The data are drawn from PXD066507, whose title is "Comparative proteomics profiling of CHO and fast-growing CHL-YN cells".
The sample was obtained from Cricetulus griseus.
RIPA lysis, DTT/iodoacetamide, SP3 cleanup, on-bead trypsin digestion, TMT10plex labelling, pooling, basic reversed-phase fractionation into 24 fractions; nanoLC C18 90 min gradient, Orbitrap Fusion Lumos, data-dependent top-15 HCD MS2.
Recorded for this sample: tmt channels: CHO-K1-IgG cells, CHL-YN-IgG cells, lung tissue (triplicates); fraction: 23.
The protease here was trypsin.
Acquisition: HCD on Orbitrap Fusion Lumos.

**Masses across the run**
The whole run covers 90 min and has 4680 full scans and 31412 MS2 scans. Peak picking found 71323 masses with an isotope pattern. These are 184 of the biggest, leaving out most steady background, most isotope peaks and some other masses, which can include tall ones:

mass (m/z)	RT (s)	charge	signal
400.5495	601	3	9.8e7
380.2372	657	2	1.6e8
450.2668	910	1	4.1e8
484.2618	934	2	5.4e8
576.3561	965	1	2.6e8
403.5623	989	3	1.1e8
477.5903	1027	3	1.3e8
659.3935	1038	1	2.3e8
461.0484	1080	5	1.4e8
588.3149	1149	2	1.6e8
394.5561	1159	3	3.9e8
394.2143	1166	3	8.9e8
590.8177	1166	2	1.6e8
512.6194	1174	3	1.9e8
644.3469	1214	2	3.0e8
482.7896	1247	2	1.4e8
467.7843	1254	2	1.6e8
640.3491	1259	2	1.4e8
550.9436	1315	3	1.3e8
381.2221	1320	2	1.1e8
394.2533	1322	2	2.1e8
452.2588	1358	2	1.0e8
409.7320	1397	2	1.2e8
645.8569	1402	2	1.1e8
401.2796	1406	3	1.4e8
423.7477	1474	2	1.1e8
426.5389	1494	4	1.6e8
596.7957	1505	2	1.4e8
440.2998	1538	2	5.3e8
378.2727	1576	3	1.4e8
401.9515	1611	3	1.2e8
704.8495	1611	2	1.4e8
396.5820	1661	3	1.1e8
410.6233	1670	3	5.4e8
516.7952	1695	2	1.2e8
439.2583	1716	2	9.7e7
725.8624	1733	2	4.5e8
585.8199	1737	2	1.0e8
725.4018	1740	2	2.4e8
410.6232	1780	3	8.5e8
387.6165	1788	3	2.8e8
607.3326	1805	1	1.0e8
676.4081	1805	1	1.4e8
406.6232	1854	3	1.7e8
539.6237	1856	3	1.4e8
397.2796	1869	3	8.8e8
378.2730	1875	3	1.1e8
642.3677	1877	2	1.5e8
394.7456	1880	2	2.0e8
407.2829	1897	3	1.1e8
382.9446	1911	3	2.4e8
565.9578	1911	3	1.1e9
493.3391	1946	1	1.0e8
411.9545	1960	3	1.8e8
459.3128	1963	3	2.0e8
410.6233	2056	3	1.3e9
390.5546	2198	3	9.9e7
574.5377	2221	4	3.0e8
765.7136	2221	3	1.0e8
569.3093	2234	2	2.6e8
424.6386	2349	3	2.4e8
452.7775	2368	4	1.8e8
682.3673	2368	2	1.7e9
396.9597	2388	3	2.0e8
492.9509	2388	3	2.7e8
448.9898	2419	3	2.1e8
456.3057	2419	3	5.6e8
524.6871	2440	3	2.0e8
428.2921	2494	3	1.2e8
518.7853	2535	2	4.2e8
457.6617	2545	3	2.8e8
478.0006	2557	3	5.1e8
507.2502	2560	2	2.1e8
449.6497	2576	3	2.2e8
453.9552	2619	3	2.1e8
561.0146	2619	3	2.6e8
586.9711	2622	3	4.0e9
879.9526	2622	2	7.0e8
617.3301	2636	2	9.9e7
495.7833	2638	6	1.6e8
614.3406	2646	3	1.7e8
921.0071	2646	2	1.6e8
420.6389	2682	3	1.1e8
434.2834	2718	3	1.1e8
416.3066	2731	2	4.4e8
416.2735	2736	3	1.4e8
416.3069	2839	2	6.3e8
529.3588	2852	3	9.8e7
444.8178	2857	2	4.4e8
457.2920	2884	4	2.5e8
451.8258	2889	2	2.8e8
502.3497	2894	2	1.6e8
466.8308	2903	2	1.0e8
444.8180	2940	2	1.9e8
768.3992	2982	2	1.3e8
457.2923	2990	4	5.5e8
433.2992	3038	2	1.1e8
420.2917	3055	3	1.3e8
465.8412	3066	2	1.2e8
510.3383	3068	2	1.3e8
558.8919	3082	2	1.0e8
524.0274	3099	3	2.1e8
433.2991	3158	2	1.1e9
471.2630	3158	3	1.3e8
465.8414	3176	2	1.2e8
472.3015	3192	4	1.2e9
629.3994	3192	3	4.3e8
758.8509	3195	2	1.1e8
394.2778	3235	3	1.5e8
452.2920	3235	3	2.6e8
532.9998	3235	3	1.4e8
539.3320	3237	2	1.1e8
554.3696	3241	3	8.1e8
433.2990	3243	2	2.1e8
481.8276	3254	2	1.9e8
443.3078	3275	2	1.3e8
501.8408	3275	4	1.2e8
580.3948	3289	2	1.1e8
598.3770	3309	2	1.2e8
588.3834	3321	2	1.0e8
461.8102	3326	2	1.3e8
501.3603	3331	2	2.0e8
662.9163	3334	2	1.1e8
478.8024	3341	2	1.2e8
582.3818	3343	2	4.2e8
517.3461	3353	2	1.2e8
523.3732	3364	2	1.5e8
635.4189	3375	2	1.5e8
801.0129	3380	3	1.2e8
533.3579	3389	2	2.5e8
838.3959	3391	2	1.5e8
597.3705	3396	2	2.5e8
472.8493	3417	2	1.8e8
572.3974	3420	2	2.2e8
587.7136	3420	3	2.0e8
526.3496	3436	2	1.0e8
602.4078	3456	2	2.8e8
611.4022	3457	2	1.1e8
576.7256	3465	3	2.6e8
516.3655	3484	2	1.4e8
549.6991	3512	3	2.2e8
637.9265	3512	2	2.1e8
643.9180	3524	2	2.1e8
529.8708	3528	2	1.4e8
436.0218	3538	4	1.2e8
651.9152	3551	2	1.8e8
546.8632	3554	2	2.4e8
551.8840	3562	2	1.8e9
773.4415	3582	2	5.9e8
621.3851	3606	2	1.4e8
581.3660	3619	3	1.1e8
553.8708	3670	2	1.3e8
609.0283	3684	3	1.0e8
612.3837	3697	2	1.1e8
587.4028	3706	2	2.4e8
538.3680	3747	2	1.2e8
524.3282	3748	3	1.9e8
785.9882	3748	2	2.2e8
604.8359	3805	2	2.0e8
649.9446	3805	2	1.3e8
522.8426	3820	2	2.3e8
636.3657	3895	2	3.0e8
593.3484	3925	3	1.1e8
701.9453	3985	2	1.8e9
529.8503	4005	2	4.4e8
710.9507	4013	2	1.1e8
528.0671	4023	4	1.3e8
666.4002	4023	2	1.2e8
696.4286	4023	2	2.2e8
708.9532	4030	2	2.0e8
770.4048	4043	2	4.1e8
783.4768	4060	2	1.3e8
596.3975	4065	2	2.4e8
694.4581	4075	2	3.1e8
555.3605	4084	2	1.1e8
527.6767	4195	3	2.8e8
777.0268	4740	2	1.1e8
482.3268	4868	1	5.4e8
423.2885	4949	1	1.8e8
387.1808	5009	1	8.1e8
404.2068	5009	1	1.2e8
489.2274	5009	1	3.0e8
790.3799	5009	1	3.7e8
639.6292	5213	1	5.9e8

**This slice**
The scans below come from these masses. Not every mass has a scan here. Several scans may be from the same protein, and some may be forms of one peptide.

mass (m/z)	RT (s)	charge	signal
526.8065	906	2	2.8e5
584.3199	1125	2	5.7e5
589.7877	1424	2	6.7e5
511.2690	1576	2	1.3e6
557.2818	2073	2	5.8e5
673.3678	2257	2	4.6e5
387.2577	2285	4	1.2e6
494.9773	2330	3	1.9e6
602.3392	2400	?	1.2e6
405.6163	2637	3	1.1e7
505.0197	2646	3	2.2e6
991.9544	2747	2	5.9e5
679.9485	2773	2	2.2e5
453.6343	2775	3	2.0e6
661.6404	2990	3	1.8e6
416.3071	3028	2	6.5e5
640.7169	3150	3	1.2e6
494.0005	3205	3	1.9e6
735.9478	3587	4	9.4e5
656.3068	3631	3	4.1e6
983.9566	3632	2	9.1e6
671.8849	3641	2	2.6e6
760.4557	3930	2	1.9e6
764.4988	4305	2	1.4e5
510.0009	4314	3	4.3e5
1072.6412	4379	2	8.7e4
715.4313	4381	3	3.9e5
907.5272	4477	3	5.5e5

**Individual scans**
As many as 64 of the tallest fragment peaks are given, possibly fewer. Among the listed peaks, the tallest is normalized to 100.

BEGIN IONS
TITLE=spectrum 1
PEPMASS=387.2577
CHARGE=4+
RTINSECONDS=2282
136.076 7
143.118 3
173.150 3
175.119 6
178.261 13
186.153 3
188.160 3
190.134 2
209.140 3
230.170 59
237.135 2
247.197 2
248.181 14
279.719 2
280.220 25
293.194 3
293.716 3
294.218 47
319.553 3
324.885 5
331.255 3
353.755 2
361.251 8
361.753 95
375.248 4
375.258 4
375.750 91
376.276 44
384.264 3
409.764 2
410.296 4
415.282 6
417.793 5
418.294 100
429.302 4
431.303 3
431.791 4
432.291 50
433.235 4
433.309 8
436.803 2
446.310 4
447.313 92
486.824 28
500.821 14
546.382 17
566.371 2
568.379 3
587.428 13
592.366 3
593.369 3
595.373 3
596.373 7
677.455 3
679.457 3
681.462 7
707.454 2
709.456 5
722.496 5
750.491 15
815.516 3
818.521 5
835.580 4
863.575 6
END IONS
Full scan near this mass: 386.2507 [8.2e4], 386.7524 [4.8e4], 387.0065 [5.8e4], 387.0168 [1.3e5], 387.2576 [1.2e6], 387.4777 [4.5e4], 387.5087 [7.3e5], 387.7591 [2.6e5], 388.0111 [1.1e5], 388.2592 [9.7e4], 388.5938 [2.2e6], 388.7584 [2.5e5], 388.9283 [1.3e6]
Ranking: {"[+229.1629]-K[+229.1629]YIHVAK[+229.1629]": "99%"}
Protein: DNA replication licensing factor MCM3 (Mcm3, A0A8C2LRD7)
Ion assignments:
  376.28 y1
  447.31 y2
  546.38 y3
  587.43 b1
  294.22 b1(2+)
  750.49 b2
  375.75 b2(2+)
  863.58 b3
  432.29 b3(2+)
  500.82 b4(2+)
  429.30 y2-H2O
  722.50 a2
  835.58 a3
  209.14 int(HV-CO)
  237.14 int(HV)
  136.08 imm Y
  230.17 cleaved tag

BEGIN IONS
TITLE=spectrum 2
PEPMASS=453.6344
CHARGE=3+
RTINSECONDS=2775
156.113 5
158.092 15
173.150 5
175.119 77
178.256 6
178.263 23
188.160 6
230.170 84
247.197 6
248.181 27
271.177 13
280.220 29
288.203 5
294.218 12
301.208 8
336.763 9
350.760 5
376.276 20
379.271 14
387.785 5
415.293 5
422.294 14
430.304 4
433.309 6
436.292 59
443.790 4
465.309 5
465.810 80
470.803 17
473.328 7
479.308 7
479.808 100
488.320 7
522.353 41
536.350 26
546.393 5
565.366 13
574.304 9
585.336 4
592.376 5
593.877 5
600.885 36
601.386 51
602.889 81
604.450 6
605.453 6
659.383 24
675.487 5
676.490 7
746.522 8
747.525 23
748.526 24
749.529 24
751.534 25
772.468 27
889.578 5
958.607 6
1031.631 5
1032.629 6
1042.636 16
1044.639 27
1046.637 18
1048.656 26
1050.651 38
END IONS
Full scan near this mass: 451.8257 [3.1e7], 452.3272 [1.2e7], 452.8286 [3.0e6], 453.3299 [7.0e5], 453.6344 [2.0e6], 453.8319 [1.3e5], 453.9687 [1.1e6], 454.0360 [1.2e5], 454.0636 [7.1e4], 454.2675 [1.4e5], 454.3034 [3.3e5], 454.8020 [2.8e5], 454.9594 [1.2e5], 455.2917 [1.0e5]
Ranking: {"[+229.1629]-K[+229.1629]LGNSLLR": "99%"}
Protein: Nuclear mitotic apparatus protein 1 (A0A8C2MUW6)
Ion assignments:
  175.12 y1
  288.20 y2
  488.32 y4
  659.38 y6
  772.47 y7
  294.22 b1(2+)
  350.76 b2(2+)
  379.27 b3(2+)
  436.29 b4(2+)
  958.61 b5
  479.81 b5(2+)
  536.35 b6(2+)
  158.09 y1-NH3
  271.18 y2-NH3
  585.34 y5-NH3
  470.80 b5-H2O(2+)
  230.17 cleaved tag

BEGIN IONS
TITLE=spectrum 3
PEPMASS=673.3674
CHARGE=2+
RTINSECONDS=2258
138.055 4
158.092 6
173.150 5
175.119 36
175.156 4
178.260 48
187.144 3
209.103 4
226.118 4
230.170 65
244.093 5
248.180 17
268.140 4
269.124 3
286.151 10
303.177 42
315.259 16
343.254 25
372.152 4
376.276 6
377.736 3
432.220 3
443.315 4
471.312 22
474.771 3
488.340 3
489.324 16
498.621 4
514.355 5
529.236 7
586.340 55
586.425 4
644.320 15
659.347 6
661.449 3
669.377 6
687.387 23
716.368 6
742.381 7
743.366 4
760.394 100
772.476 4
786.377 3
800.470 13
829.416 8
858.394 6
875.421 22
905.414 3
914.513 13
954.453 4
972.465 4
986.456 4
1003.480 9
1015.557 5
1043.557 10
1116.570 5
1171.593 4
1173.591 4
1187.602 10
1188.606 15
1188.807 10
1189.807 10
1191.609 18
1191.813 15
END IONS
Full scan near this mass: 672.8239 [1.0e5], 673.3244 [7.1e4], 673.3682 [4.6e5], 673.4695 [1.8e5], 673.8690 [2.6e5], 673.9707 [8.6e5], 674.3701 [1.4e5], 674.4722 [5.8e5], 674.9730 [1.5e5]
Ranking: {"[+229.1629]-LQN[+0.9840]TLNEQR": "99%"}
Protein: Nuclear mitotic apparatus protein 1 (A0A8C2MUW6)
Ion assignments:
  175.12 y1
  303.18 y2
  432.22 y3
  659.35 y5
  760.39 y6
  875.42 y7
  1003.48 y8
  343.25 b1
  471.31 b2
  586.34 b3
  687.39 b4
  800.47 b5
  914.51 b6
  1043.56 b7
  158.09 y1-NH3
  286.15 y2-NH3
  529.24 y4-NH3
  742.38 y6-H2O
  743.37 y6-NH3
  858.39 y7-NH3
  986.46 y8-NH3
  669.38 b4-H2O
  315.26 a1
  443.32 a2
  772.48 a5
  1015.56 a7
  244.09 int(QN[+0.9840])
  372.15 int(NEQ)
  230.17 cleaved tag

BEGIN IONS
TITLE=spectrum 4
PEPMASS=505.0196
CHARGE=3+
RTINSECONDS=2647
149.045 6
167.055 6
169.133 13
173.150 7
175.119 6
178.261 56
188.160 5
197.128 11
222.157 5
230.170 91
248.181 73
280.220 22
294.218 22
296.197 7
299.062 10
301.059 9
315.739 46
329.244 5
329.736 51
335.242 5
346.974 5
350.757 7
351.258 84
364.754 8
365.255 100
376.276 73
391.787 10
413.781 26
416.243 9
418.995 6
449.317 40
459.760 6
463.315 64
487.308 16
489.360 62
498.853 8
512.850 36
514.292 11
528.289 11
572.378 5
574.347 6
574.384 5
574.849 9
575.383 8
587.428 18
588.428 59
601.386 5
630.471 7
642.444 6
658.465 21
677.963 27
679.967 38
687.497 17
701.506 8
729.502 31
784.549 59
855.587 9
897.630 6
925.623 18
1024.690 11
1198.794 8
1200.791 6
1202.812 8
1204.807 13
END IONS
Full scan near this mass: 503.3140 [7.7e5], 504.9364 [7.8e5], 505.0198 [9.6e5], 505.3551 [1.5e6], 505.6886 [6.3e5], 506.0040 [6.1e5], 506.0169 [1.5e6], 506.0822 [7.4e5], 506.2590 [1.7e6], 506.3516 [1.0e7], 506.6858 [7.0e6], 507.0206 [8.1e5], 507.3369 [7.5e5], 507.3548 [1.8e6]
Ranking: {"[+229.1629]-K[+229.1629]AAPVVLK[+229.1629]": "99%"}
Protein: Nuclear mitotic apparatus protein 1 (A0A8C2MUW6)
Ion assignments:
  376.28 y1
  489.36 y2
  588.43 y3
  687.50 y4
  784.55 y5
  855.59 y6
  587.43 b1
  294.22 b1(2+)
  658.47 b2
  329.74 b2(2+)
  729.50 b3
  365.26 b3(2+)
  413.78 b4(2+)
  925.62 b5
  463.32 b5(2+)
  1024.69 b6
  512.85 b6(2+)
  630.47 a2
  701.51 a3
  897.63 a5
  169.13 int(PV-CO)
  197.13 int(PV)
  296.20 int(PVV)
  230.17 cleaved tag

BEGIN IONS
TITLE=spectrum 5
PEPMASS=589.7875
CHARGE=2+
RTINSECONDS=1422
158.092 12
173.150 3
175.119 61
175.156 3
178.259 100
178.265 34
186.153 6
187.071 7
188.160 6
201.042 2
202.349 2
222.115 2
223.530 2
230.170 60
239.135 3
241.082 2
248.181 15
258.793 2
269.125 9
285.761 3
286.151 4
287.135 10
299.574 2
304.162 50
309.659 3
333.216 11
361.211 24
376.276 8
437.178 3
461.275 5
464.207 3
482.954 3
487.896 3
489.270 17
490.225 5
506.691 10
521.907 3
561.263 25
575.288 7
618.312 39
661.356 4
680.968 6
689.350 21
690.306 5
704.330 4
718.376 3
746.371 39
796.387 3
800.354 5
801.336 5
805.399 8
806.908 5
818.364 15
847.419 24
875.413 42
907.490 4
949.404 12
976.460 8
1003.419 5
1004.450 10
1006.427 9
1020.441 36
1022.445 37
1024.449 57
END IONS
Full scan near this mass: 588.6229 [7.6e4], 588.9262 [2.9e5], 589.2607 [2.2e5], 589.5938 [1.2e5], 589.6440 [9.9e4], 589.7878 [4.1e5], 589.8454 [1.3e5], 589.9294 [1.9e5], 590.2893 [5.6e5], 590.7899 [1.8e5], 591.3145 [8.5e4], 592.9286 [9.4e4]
Ranking: {"[+229.1629]-MQEAGEER": "99%"}
Protein: Diablo IAP-binding mitochondrial protein (H671_4g12199, A0A061IA34)
Ion assignments:
  175.12 y1
  304.16 y2
  490.23 y4
  561.26 y5
  690.31 y6
  818.36 y7
  361.21 b1
  489.27 b2
  618.31 b3
  689.35 b4
  746.37 b5
  875.41 b6
  1004.45 b7
  158.09 y1-NH3
  286.15 y2-H2O
  287.14 y2-NH3
  800.35 y7-H2O
  801.34 y7-NH3
  333.22 a1
  461.28 a2
  661.36 a4
  718.38 a5
  847.42 a6
  976.46 a7
  187.07 int(GE)
  230.17 cleaved tag

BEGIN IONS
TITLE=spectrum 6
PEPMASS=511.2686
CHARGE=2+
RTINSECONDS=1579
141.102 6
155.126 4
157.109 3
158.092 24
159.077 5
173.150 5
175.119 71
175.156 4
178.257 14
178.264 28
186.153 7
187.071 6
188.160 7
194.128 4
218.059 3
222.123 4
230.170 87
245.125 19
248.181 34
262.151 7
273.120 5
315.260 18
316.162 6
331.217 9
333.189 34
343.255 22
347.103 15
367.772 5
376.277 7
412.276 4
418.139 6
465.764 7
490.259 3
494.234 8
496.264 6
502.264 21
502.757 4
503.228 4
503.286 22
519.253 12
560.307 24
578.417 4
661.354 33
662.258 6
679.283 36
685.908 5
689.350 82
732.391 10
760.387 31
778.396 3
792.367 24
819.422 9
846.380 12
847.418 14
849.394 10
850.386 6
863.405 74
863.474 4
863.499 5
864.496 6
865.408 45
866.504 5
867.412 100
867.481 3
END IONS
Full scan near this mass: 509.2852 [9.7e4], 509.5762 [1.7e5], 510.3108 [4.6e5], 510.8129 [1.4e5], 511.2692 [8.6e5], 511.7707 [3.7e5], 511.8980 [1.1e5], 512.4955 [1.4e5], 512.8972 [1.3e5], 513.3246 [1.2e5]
Ranking: {"[+229.1629]-LC[+57.0215]GEASR": "99%"}
Protein: Leucine-rich repeat-containing protein 41 (Lrrc41, A0A8C2LP92)
Ion assignments:
  175.12 y1
  262.15 y2
  333.19 y3
  519.25 y5
  679.28 y6
  343.26 b1
  503.29 b2
  560.31 b3
  689.35 b4
  760.39 b5
  847.42 b6
  157.11 y1-H2O
  158.09 y1-NH3
  245.13 y2-NH3
  316.16 y3-NH3
  662.26 y6-NH3
  315.26 a1
  661.35 a4
  732.39 a5
  819.42 a6
  502.26 precursor-H2O(2+)
  502.76 precursor-NH3(2+)
  159.08 int(AS)
  187.07 int(GE)
  218.06 int(C[+57.0215]G)
  347.10 int(C[+57.0215]GE)
  418.14 int(C[+57.0215]GEA)
  230.17 cleaved tag

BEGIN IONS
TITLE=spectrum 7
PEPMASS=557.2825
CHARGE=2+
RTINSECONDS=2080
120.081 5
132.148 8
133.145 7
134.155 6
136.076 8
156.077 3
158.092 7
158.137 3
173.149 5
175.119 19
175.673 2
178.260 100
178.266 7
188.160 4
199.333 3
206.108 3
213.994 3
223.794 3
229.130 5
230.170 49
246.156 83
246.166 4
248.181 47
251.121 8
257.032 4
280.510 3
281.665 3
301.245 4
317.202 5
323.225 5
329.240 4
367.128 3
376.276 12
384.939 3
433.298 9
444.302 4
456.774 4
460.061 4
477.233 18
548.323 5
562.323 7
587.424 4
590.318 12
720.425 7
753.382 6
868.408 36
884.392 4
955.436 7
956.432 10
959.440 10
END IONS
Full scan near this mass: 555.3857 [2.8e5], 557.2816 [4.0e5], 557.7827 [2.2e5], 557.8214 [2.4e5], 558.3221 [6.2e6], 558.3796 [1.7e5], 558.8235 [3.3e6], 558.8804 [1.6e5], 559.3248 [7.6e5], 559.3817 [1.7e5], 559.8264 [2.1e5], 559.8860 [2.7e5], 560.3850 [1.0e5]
Ranking: {"[+229.1629]-SC[+57.0215]IYDAR": "90%"}
Protein: P2X purinoceptor 7 (I79_004285, G3H241)
Ion assignments:
  175.12 y1
  246.16 y2
  317.20 b1
  477.23 b2
  590.32 b3
  753.38 b4
  868.41 b5
  158.09 y1-NH3
  229.13 y2-NH3
  562.32 a3
  136.08 imm Y
  230.17 cleaved tag

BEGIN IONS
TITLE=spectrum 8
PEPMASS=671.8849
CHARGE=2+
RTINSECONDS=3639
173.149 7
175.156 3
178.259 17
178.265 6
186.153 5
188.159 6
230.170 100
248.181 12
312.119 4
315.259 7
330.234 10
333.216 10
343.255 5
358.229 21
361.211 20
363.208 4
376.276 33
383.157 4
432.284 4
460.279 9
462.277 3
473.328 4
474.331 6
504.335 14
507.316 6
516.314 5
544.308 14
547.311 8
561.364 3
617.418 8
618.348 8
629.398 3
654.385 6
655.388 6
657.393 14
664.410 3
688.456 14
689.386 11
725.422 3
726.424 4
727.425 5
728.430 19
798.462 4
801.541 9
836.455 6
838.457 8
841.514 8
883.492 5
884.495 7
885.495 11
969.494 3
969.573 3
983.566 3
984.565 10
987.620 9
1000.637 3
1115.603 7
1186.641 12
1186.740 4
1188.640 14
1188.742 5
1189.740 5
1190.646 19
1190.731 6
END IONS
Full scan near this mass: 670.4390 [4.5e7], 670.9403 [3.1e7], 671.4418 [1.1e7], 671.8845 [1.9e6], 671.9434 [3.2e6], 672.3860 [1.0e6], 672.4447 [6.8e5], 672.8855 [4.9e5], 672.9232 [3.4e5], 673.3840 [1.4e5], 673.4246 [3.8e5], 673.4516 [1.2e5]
Ranking: {"[+229.1629]-MVSAAFMK[+229.1629]": "99%"}
Protein: DNA replication licensing factor MCM3 (Mcm3, A0A8C2LRD7)
Ion assignments:
  376.28 y1
  507.32 y2
  654.39 y3
  725.42 y4
  883.49 y6
  361.21 b1
  460.28 b2
  547.31 b3
  618.35 b4
  689.39 b5
  836.46 b6
  333.22 a1
  432.28 a2
  230.17 cleaved tag

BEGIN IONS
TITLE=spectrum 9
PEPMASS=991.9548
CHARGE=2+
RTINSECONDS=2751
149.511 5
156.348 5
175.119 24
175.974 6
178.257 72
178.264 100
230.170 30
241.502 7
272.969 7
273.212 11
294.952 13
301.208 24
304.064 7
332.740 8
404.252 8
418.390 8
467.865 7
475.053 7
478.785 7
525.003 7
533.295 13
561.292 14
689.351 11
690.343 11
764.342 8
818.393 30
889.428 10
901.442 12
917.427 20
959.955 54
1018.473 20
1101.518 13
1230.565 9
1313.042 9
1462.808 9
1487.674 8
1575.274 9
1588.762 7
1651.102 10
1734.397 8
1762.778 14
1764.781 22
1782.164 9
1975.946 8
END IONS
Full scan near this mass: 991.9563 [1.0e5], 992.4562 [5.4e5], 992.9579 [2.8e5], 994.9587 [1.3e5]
Ranking: {"[+229.1629]-AMEQEAEQM[+15.9949]GSELER": "99%"}
Protein: Nuclear mitotic apparatus protein 1 (A0A8C2MUW6)
Ion assignments:
  175.12 y1
  690.34 y6
  301.21 b1
  561.29 b3
  689.35 b4
  818.39 b5
  889.43 b6
  1018.47 b7
  901.44 y8-CH4SO
  1101.52 y10-CH4SO
  1230.57 y11-CH4SO
  273.21 a1
  404.25 a2
  533.30 a3
  959.96 precursor-CH4SO(2+)
  230.17 cleaved tag

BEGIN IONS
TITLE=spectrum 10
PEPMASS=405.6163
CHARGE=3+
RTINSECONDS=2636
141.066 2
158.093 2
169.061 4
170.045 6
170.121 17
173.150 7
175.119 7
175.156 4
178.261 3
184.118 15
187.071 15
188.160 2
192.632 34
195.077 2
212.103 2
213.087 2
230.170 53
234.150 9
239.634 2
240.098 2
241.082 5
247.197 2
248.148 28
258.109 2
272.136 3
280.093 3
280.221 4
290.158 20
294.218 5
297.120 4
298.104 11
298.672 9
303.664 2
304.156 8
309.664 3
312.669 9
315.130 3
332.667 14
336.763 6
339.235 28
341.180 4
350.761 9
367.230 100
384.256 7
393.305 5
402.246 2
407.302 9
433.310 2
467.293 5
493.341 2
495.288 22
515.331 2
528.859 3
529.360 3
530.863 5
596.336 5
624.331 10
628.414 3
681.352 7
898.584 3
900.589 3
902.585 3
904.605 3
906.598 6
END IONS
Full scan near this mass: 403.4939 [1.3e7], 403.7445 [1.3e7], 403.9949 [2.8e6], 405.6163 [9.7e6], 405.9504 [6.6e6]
Ranking: {"[+229.1629]-K[+229.1629]ILGAVR": "55%", "other": "45%"}
Protein: USH1 protein network component sans (Ush1g, G3GTG5), if the peptide is right
Ion assignments:
  175.12 y1
  402.25 y4
  515.33 y5
  628.41 y6
  294.22 b1(2+)
  350.76 b2(2+)
  407.30 b3(2+)
  158.09 y1-NH3
  230.17 cleaved tag

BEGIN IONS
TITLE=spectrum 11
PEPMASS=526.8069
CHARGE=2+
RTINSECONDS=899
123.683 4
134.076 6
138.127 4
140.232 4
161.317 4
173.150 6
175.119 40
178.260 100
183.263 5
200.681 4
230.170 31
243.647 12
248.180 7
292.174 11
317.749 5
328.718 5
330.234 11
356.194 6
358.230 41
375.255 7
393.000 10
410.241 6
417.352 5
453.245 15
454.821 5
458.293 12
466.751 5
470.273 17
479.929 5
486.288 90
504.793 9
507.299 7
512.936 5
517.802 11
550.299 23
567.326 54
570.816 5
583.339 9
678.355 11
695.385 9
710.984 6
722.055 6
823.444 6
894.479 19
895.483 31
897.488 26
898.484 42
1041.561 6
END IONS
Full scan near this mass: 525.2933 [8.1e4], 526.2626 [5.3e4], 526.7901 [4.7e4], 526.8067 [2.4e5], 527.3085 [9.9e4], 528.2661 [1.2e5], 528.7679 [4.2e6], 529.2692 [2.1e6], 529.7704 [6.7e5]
Ranking: {"[+229.1629]-QQPPPTR": "95%"}
Protein: Wee1-like protein kinase (Wee1, A0A061I765)
Ion assignments:
  175.12 y1
  470.27 y4
  567.33 y5
  695.39 y6
  358.23 b1
  486.29 b2
  583.34 b3
  356.19 y3-NH3
  453.25 y4-NH3
  550.30 y5-NH3
  678.36 y6-NH3
  330.23 a1
  458.29 a2
  517.80 precursor-H2O(2+)
  230.17 cleaved tag

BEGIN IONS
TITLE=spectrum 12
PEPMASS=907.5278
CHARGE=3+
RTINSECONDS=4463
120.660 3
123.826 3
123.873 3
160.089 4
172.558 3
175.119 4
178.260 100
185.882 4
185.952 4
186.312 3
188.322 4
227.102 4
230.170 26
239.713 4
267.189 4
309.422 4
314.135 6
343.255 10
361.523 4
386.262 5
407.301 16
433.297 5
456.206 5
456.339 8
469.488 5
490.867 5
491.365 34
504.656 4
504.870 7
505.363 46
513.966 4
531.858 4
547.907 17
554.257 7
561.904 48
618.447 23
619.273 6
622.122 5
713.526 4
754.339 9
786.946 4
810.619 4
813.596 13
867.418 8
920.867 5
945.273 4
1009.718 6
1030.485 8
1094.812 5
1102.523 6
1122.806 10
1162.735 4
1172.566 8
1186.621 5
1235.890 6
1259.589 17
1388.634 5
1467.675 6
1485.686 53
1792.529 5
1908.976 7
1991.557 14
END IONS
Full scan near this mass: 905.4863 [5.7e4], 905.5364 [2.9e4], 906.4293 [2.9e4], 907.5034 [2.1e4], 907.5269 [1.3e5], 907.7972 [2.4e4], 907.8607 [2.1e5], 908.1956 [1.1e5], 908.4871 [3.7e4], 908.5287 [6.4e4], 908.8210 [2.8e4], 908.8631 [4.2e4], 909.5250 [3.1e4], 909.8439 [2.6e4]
Ranking: {"[+229.1629]-IIK[+229.1629]PVLIPESAAYIAEEYSR": "99%"}
Protein: DNA replication licensing factor MCM3 (Mcm3, A0A8C2LRD7)
Ion assignments:
  175.12 y1
  554.26 y4
  754.34 y6
  867.42 y7
  1030.49 y8
  1172.57 y10
  1259.59 y11
  1388.63 y12
  1485.69 y13
  343.26 b1
  456.34 b2
  813.60 b3
  407.30 b3(2+)
  1009.72 b5
  505.36 b5(2+)
  1122.81 b6
  561.90 b6(2+)
  1235.89 b7
  618.45 b7(2+)
  1467.68 y13-H2O
  1094.81 a6
  227.10 int(PE)
  314.14 int(PES)
  456.21 int(PESAA)
  619.27 int(PESAAY)
  230.17 cleaved tag

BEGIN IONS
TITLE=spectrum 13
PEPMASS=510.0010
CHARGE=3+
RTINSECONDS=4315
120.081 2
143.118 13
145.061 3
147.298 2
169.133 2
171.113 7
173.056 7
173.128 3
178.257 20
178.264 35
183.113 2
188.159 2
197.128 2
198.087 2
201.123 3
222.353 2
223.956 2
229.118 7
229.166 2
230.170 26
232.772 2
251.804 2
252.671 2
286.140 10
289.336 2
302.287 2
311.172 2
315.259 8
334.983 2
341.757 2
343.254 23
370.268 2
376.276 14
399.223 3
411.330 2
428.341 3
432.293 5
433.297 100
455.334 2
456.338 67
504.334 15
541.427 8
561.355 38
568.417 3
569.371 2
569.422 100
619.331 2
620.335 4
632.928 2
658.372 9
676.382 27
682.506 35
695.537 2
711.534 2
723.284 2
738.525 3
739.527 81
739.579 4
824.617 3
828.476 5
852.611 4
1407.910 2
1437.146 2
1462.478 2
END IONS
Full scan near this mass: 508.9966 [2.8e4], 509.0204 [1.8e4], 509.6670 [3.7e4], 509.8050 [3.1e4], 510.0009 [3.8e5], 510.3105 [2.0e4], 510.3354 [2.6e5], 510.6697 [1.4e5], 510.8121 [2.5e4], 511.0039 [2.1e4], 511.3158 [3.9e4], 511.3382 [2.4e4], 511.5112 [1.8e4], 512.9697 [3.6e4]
Ranking: {"[+229.1629]-ILILGLDGAGK[+229.1629]": "99%"}
Protein: ADP-ribosylation factor-like protein 1 (Arl1, A0A8C2LS51)
Ion assignments:
  376.28 y1
  433.30 y2
  504.33 y3
  252.67 y3(2+)
  561.36 y4
  676.38 y5
  343.25 b1
  456.34 b2
  569.42 b3
  682.51 b4
  739.53 b5
  852.61 b6
  658.37 y5-H2O
  828.48 y7-H2O
  315.26 a1
  428.34 a2
  541.43 a3
  711.53 a5
  824.62 a6
  143.12 int(LG-CO)
  145.06 int(DG-CO)
  171.11 int(LG)
  173.06 int(DG)
  201.12 int(LD-CO)
  229.12 int(LD)
  286.14 int(GLD)
  399.22 int(LGLD)
  230.17 cleaved tag

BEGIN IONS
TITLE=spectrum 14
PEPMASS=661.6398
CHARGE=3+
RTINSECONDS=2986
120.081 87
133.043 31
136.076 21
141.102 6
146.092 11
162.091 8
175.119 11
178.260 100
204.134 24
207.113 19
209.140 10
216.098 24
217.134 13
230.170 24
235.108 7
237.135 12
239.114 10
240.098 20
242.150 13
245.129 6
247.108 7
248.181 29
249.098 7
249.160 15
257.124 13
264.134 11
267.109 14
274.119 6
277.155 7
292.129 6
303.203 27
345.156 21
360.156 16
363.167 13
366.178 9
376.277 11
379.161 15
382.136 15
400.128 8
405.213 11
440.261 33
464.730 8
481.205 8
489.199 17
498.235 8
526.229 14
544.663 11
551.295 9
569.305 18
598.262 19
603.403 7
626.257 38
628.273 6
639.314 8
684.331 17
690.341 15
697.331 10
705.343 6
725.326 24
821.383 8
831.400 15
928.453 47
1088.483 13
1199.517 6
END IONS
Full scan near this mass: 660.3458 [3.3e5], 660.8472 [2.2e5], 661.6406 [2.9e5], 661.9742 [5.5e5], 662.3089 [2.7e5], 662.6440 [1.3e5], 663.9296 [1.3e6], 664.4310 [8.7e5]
Ranking: {"[+229.1629]-AM[+15.9949]EQEAEQMGSELER": "90%"}
Protein: Nuclear mitotic apparatus protein 1 (A0A8C2MUW6)
Ion assignments:
  175.12 y1
  690.34 y6
  821.38 y7
  705.34 b4
  230.17 cleaved tag

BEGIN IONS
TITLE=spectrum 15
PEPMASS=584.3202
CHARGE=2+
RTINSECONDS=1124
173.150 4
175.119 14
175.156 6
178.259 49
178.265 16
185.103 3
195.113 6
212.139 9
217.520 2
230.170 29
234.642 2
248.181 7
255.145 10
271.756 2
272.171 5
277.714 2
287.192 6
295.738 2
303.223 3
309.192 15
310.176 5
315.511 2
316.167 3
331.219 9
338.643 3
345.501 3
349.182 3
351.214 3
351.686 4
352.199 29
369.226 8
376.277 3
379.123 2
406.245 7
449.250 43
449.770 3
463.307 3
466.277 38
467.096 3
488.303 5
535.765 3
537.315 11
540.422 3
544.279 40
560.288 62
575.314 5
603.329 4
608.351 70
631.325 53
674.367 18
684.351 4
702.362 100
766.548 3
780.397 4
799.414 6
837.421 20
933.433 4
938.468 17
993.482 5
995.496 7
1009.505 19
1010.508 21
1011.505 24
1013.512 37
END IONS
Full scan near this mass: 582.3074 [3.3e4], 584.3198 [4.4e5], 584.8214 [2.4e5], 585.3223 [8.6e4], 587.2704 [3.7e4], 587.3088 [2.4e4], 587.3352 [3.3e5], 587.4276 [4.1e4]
Ranking: {"[+229.1629]-TGGDAAPPPR": "99%"}
Protein: Mitochondrial assembly of ribosomal large subunit protein 1 (Malsu1, A0A9J7K0M6)
Ion assignments:
  175.12 y1
  272.17 y2
  369.23 y3
  466.28 y4
  537.32 y5
  608.35 y6
  780.40 y8
  837.42 y9
  331.22 b1
  560.29 b4
  631.33 b5
  702.36 b6
  799.41 b7
  255.15 y2-NH3
  351.21 y3-H2O
  352.20 y3-NH3
  449.25 y4-NH3
  684.35 b6-H2O
  303.22 a1
  603.33 a5
  674.37 a6
  575.31 precursor-H2O(2+)
  195.11 int(PP)
  230.17 cleaved tag

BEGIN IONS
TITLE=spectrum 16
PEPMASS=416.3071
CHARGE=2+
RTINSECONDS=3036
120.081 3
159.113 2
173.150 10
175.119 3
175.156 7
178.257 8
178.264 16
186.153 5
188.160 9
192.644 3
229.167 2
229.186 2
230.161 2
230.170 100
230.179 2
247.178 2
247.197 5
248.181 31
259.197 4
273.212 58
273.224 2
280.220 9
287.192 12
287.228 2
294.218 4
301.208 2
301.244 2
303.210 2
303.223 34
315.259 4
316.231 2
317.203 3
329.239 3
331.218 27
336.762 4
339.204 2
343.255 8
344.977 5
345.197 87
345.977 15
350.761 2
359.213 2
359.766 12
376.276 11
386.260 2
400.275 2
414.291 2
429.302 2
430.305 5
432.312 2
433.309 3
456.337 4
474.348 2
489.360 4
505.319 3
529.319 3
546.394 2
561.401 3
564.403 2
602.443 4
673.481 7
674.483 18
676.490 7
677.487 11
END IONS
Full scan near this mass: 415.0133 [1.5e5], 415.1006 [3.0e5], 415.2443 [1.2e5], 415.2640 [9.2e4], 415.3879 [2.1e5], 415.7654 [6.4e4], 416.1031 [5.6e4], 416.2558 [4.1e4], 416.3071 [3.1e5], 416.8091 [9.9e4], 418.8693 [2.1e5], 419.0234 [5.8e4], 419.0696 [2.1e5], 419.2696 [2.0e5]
Ranking: unknown

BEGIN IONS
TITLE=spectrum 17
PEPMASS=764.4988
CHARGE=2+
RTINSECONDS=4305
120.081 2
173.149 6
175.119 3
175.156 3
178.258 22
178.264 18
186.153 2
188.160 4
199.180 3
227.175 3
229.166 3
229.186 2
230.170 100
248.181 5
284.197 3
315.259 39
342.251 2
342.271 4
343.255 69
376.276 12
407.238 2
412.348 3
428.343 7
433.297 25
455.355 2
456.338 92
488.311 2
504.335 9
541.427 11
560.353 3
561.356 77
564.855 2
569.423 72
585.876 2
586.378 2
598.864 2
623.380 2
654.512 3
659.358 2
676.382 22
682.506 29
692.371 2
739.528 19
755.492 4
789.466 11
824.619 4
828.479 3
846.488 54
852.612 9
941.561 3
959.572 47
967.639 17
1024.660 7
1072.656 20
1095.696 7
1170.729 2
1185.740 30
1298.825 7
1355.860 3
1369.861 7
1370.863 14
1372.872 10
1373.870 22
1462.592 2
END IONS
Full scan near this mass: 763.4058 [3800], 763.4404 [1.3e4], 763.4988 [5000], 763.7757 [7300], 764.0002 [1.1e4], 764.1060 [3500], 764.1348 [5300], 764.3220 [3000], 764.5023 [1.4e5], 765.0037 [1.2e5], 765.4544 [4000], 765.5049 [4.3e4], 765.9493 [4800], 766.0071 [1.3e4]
Same neutral mass as scan 13, at another charge and at about the same time. Shared peaks include scan 13's b4, b5, b6, y1, y2, y3, y4 and y5.
Ranking: {"[+229.1629]-ILILGLDGAGK[+229.1629]": "99%"}
Protein: ADP-ribosylation factor-like protein 1 (Arl1, A0A8C2LS51)
Ion assignments:
  376.28 y1
  433.30 y2
  504.34 y3
  561.36 y4
  676.38 y5
  789.47 y6
  846.49 y7
  959.57 y8
  1072.66 y9
  1185.74 y10
  343.26 b1
  456.34 b2
  569.42 b3
  682.51 b4
  739.53 b5
  852.61 b6
  967.64 b7
  1024.66 b8
  1095.70 b9
  659.36 y5-NH3
  828.48 y7-H2O
  941.56 y8-H2O
  315.26 a1
  428.34 a2
  541.43 a3
  654.51 a4
  824.62 a6
  755.49 precursor-H2O(2+)
  199.18 int(LI-CO)
  227.18 int(LI)
  284.20 int(ILG)
  230.17 cleaved tag

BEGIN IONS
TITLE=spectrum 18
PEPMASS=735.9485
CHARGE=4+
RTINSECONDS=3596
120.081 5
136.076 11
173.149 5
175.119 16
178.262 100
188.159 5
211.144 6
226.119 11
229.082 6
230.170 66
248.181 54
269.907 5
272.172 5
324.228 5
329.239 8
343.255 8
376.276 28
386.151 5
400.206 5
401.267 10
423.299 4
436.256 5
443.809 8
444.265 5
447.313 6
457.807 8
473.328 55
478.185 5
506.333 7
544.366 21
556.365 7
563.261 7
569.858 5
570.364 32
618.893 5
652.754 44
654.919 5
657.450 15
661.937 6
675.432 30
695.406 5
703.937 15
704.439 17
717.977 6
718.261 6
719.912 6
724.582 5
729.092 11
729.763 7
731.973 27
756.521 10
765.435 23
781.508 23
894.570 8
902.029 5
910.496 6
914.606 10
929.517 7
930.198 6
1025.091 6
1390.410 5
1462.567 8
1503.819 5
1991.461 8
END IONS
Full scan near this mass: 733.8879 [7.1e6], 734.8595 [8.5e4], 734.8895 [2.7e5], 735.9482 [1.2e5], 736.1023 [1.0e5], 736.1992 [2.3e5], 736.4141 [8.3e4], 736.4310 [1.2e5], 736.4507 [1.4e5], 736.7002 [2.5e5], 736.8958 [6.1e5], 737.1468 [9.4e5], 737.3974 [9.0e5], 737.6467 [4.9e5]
Ranking: {"[+229.1629]-VDK[+229.1629]LPQPLIVPQC[+57.0215]HTVLAPK[+229.1629]": "99%"}
Protein: Putative tRNA (cytidine(32)/guanosine(34)-2'-O)-methyltransferase (FTSJ1, A0A061I111)
Ion assignments:
  376.28 y1
  473.33 y2
  544.37 y3
  657.45 y4
  756.52 y5
  329.24 b1
  444.27 b2
  401.27 b3(2+)
  914.61 b4
  457.81 b4(2+)
  506.33 b5(2+)
  570.36 b6(2+)
  618.89 b7(2+)
  675.43 b8(2+)
  731.97 b9(2+)
  781.51 b10(2+)
  695.41 b14(3+)
  729.09 b15(3+)
  324.23 int(PLI)
  386.15 int(PQC[+57.0215])
  423.30 int(PLIV)
  436.26 int(LPQP)
  230.17 cleaved tag

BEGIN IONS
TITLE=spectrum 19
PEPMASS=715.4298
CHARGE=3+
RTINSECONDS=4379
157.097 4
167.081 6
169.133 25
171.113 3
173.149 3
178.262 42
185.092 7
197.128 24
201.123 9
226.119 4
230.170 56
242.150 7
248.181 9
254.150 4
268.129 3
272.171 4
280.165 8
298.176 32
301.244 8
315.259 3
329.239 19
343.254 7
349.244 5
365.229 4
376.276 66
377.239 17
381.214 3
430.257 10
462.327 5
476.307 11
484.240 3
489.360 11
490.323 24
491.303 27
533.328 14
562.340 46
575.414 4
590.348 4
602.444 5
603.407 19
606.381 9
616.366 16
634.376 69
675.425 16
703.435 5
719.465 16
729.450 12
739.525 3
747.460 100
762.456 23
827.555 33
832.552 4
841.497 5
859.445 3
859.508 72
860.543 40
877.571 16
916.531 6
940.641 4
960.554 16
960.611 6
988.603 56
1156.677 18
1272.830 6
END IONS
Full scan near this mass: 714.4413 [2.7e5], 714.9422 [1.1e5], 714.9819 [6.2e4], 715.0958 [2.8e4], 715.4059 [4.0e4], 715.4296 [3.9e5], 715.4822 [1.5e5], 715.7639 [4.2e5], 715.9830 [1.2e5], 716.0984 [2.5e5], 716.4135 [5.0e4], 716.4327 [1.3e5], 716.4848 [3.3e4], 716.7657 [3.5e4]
Ranking: {"[+229.1629]-VFGTLLQPVTPSLADK[+229.1629]": "99%"}
Protein: Methionine--tRNA ligase, mitochondrial (Mars2, G3HL10)
Ion assignments:
  376.28 y1
  491.30 y2
  562.34 y3
  675.43 y4
  762.46 y5
  859.51 y6
  430.26 y6(2+)
  960.55 y7
  1156.68 y9
  329.24 b1
  476.31 b2
  533.33 b3
  634.38 b4
  747.46 b5
  860.54 b6
  988.60 b7
  841.50 y6-H2O
  616.37 b4-H2O
  729.45 b5-H2O
  301.24 a1
  606.38 a4
  719.47 a5
  832.55 a6
  960.61 a7
  157.10 int(PS-CO)
  167.08 int(PS-H2O)
  169.13 int(PV-CO)
  185.09 int(PS)
  197.13 int(PV)
  201.12 int(VT)
  226.12 int(QP)
  242.15 int(LQ)
  280.17 int(PVT-H2O)
  298.18 int(PVT)
  484.24 int(PSLAD)
  230.17 cleaved tag

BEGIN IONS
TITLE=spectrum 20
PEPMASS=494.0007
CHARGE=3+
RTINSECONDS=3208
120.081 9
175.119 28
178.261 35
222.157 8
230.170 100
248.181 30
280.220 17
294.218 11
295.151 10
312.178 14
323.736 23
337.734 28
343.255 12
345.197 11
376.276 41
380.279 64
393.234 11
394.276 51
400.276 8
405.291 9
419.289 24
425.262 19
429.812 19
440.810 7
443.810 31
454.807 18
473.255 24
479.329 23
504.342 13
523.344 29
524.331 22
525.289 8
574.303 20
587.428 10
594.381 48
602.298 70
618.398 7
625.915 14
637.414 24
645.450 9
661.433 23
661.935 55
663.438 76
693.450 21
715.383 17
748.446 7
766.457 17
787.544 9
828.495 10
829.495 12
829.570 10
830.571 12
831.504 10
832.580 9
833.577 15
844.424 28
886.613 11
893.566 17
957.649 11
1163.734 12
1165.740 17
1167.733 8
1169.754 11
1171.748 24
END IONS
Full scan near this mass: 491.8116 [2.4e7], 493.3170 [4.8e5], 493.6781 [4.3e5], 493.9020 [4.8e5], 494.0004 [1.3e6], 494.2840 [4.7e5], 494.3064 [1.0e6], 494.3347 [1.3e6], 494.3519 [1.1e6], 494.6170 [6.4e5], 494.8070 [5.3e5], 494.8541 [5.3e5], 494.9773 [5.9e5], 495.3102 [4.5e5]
Ranking: {"[+229.1629]-K[+229.1629]SLVAFK[+229.1629]": "99%"}
Protein: Replication protein A 32 kDa subunit (Rpa2, A0A8C2LPI9)
Ion assignments:
  376.28 y1
  523.34 y2
  594.38 y3
  693.45 y4
  893.57 y6
  587.43 b1
  294.22 b1(2+)
  337.73 b2(2+)
  787.54 b3
  394.28 b3(2+)
  886.61 b4
  443.81 b4(2+)
  957.65 b5
  479.33 b5(2+)
  120.08 imm F
  230.17 cleaved tag

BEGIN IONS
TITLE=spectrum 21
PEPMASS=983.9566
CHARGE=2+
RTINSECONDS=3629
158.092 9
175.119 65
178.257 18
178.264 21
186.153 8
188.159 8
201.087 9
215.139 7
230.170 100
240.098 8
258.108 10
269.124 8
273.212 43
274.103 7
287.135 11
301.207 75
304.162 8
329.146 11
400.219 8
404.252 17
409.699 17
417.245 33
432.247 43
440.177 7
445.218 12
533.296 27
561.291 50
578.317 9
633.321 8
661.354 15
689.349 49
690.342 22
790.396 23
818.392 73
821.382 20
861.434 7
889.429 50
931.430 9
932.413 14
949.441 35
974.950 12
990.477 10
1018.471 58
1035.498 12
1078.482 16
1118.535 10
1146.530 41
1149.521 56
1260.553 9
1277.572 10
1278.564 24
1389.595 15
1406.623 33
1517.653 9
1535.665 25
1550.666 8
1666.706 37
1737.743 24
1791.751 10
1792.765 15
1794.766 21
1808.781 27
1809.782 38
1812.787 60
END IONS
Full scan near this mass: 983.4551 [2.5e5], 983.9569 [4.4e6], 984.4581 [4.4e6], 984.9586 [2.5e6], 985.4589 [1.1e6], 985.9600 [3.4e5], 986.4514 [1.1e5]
Against scan 9, this peptide measures about 16.00 Da lighter. Recurring here: that scan's b1, b3, b4, b5, b6, b7, y1 and y6.
Ranking: {"[+229.1629]-AMEQEAEQMGSELER": "99%"}
Protein: Nuclear mitotic apparatus protein 1 (A0A8C2MUW6)
Ion assignments:
  175.12 y1
  304.16 y2
  417.25 y3
  633.32 y5
  690.34 y6
  821.38 y7
  949.44 y8
  1078.48 y9
  1149.52 y10
  1278.56 y11
  1406.62 y12
  1535.67 y13
  1666.71 y14
  301.21 b1
  432.25 b2
  561.29 b3
  689.35 b4
  818.39 b5
  889.43 b6
  1018.47 b7
  1146.53 b8
  1277.57 b9
  1550.67 b12
  158.09 y1-NH3
  287.14 y2-NH3
  400.22 y3-NH3
  931.43 y8-H2O
  932.41 y8-NH3
  1389.60 y12-NH3
  1517.65 y13-H2O
  1260.55 b9-NH3
  273.21 a1
  404.25 a2
  533.30 a3
  661.35 a4
  790.40 a5
  861.43 a6
  990.48 a7
  1118.54 a8
  974.95 precursor-H2O(2+)
  201.09 int(EA)
  240.10 int(EQ-H2O)
  258.11 int(EQ)
  274.10 int(GSE)
  329.15 int(QEA)
  230.17 cleaved tag

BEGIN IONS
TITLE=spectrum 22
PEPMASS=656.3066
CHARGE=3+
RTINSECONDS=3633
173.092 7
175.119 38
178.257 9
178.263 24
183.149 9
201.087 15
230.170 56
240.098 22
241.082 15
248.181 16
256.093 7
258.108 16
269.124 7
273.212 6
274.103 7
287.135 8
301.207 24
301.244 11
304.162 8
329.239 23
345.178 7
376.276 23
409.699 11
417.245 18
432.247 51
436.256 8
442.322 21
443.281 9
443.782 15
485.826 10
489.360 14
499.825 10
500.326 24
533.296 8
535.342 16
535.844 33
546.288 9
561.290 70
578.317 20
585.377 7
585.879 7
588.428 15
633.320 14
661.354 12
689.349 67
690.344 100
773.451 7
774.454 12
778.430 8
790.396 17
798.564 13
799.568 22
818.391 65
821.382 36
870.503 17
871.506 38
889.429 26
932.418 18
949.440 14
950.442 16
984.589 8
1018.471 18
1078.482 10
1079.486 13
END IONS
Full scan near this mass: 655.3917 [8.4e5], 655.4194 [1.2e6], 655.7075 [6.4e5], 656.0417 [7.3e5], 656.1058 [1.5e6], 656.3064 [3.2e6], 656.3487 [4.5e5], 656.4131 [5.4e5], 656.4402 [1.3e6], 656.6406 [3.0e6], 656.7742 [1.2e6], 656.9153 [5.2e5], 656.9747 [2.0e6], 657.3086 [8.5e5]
Same neutral mass as scan 21, at another charge and at about the same time. Recurring here: that scan's y1, y2, y3, y5, y6, y7, y8 and y9.
Ranking: {"[+229.1629]-AMEQEAEQMGSELER": "99%"}
Protein: Nuclear mitotic apparatus protein 1 (A0A8C2MUW6)
Ion assignments:
  175.12 y1
  304.16 y2
  417.25 y3
  546.29 y4
  633.32 y5
  690.34 y6
  821.38 y7
  949.44 y8
  1078.48 y9
  301.21 b1
  432.25 b2
  561.29 b3
  689.35 b4
  818.39 b5
  889.43 b6
  1018.47 b7
  287.14 y2-NH3
  932.42 y8-NH3
  273.21 a1
  533.30 a3
  661.35 a4
  790.40 a5
  173.09 int(EA-CO)
  201.09 int(EA)
  240.10 int(EQ-H2O)
  256.09 int(GSE-H2O)
  258.11 int(EQ)
  274.10 int(GSE)
  230.17 cleaved tag
  950.44 y8 isotope
  1079.49 y9 isotope

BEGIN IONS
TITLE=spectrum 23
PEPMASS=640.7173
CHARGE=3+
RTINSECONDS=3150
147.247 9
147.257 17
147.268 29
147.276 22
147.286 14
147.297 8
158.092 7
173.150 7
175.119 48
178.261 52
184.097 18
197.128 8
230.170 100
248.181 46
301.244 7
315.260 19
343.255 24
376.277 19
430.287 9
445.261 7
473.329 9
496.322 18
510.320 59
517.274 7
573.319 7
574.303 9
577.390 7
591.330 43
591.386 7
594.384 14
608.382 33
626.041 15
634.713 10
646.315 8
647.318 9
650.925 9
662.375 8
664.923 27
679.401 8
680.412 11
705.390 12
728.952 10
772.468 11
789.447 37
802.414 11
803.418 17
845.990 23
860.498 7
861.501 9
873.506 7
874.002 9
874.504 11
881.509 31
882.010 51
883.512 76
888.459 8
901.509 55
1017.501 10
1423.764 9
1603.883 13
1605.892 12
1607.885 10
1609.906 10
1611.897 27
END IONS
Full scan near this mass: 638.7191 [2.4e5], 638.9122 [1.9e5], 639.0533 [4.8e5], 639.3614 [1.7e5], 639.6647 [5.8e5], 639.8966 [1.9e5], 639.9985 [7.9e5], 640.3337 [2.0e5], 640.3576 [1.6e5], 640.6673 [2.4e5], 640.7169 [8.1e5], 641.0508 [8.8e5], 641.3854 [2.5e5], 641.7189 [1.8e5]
Ranking: {"[+229.1629]-LSMTK[+229.1629]PVLQSTTR": "99%"}
Protein: Cyclic AMP-dependent transcription factor ATF-6 alpha isoform X2 (Atf6, A0A9J7JJE8)
Ion assignments:
  175.12 y1
  705.39 y6
  901.51 y8
  680.41 y10(2+)
  789.45 y12(2+)
  343.26 b1
  430.29 b2
  662.38 b4
  510.32 b5(2+)
  608.38 b7(2+)
  664.92 b8(2+)
  728.95 b9(2+)
  772.47 b10(2+)
  158.09 y1-NH3
  315.26 a1
  634.71 precursor-H2O(3+)
  230.17 cleaved tag

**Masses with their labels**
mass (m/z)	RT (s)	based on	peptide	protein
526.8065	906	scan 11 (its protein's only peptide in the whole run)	[+229.1629]-QQPPPTR	Wee1 (rests on one peptide)
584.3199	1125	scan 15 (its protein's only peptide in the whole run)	[+229.1629]-TGGDAAPPPR	Malsu1 (rests on one peptide)
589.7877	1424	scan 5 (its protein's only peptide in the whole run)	[+229.1629]-MQEAGEER	Diablo IAP-binding mitochondrial protein (A0A061IA34) (rests on one peptide)
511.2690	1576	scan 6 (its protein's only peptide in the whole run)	[+229.1629]-LC[+57.0215]GEASR	Lrrc41 (rests on one peptide)
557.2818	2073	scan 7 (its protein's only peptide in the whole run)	[+229.1629]-SC[+57.0215]IYDAR	P2X purinoceptor 7 (G3H241) (rests on one peptide)
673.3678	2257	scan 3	[+229.1629]-LQN[+0.9840]TLNEQR	Nuclear mitotic apparatus protein 1 (A0A8C2MUW6)
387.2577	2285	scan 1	[+229.1629]-K[+229.1629]YIHVAK[+229.1629]	Mcm3
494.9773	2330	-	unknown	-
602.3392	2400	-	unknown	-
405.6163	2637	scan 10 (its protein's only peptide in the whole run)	[+229.1629]-K[+229.1629]ILGAVR (uncertain)	Ush1g, if the peptide is right (rests on one peptide)
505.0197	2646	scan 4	[+229.1629]-K[+229.1629]AAPVVLK[+229.1629]	Nuclear mitotic apparatus protein 1 (A0A8C2MUW6)
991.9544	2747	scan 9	[+229.1629]-AMEQEAEQM[+15.9949]GSELER	Nuclear mitotic apparatus protein 1 (A0A8C2MUW6)
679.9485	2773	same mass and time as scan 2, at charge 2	[+229.1629]-K[+229.1629]LGNSLLR	Nuclear mitotic apparatus protein 1 (A0A8C2MUW6)
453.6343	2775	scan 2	[+229.1629]-K[+229.1629]LGNSLLR	Nuclear mitotic apparatus protein 1 (A0A8C2MUW6)
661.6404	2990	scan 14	[+229.1629]-AM[+15.9949]EQEAEQMGSELER	Nuclear mitotic apparatus protein 1 (A0A8C2MUW6)
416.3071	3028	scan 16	unknown	-
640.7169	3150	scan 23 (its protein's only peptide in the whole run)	[+229.1629]-LSMTK[+229.1629]PVLQSTTR	Atf6 (rests on one peptide)
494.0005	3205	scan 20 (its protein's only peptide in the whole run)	[+229.1629]-K[+229.1629]SLVAFK[+229.1629]	Rpa2 (rests on one peptide)
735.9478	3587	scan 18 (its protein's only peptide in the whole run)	[+229.1629]-VDK[+229.1629]LPQPLIVPQC[+57.0215]HTVLAPK[+229.1629]	FTSJ1 (rests on one peptide)
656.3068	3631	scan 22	[+229.1629]-AMEQEAEQMGSELER	Nuclear mitotic apparatus protein 1 (A0A8C2MUW6)
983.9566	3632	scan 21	[+229.1629]-AMEQEAEQMGSELER	Nuclear mitotic apparatus protein 1 (A0A8C2MUW6)
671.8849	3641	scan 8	[+229.1629]-MVSAAFMK[+229.1629]	Mcm3
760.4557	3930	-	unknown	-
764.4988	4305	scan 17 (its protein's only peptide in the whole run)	[+229.1629]-ILILGLDGAGK[+229.1629]	Arl1 (rests on one peptide)
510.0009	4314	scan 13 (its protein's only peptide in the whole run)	[+229.1629]-ILILGLDGAGK[+229.1629]	Arl1 (rests on one peptide)
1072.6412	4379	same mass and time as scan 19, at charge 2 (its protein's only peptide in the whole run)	[+229.1629]-VFGTLLQPVTPSLADK[+229.1629]	Mars2 (rests on one peptide)
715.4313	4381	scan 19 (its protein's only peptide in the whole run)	[+229.1629]-VFGTLLQPVTPSLADK[+229.1629]	Mars2 (rests on one peptide)
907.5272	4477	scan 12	[+229.1629]-IIK[+229.1629]PVLIPESAAYIAEEYSR	Mcm3

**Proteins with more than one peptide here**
- Scans 1, 8 and 12: 3 peptides of DNA replication licensing factor MCM3 (Mcm3, A0A8C2LRD7). These scans cover residues 562-596 of its 807 residues.
- Scans 2, 3, 4, 9, 14, 21 and 22: 4 peptides of Nuclear mitotic apparatus protein 1 (A0A8C2MUW6). These scans cover residues 959-973, 1024-1032, 2033-2040 and 2058-2065 of its 2110 residues.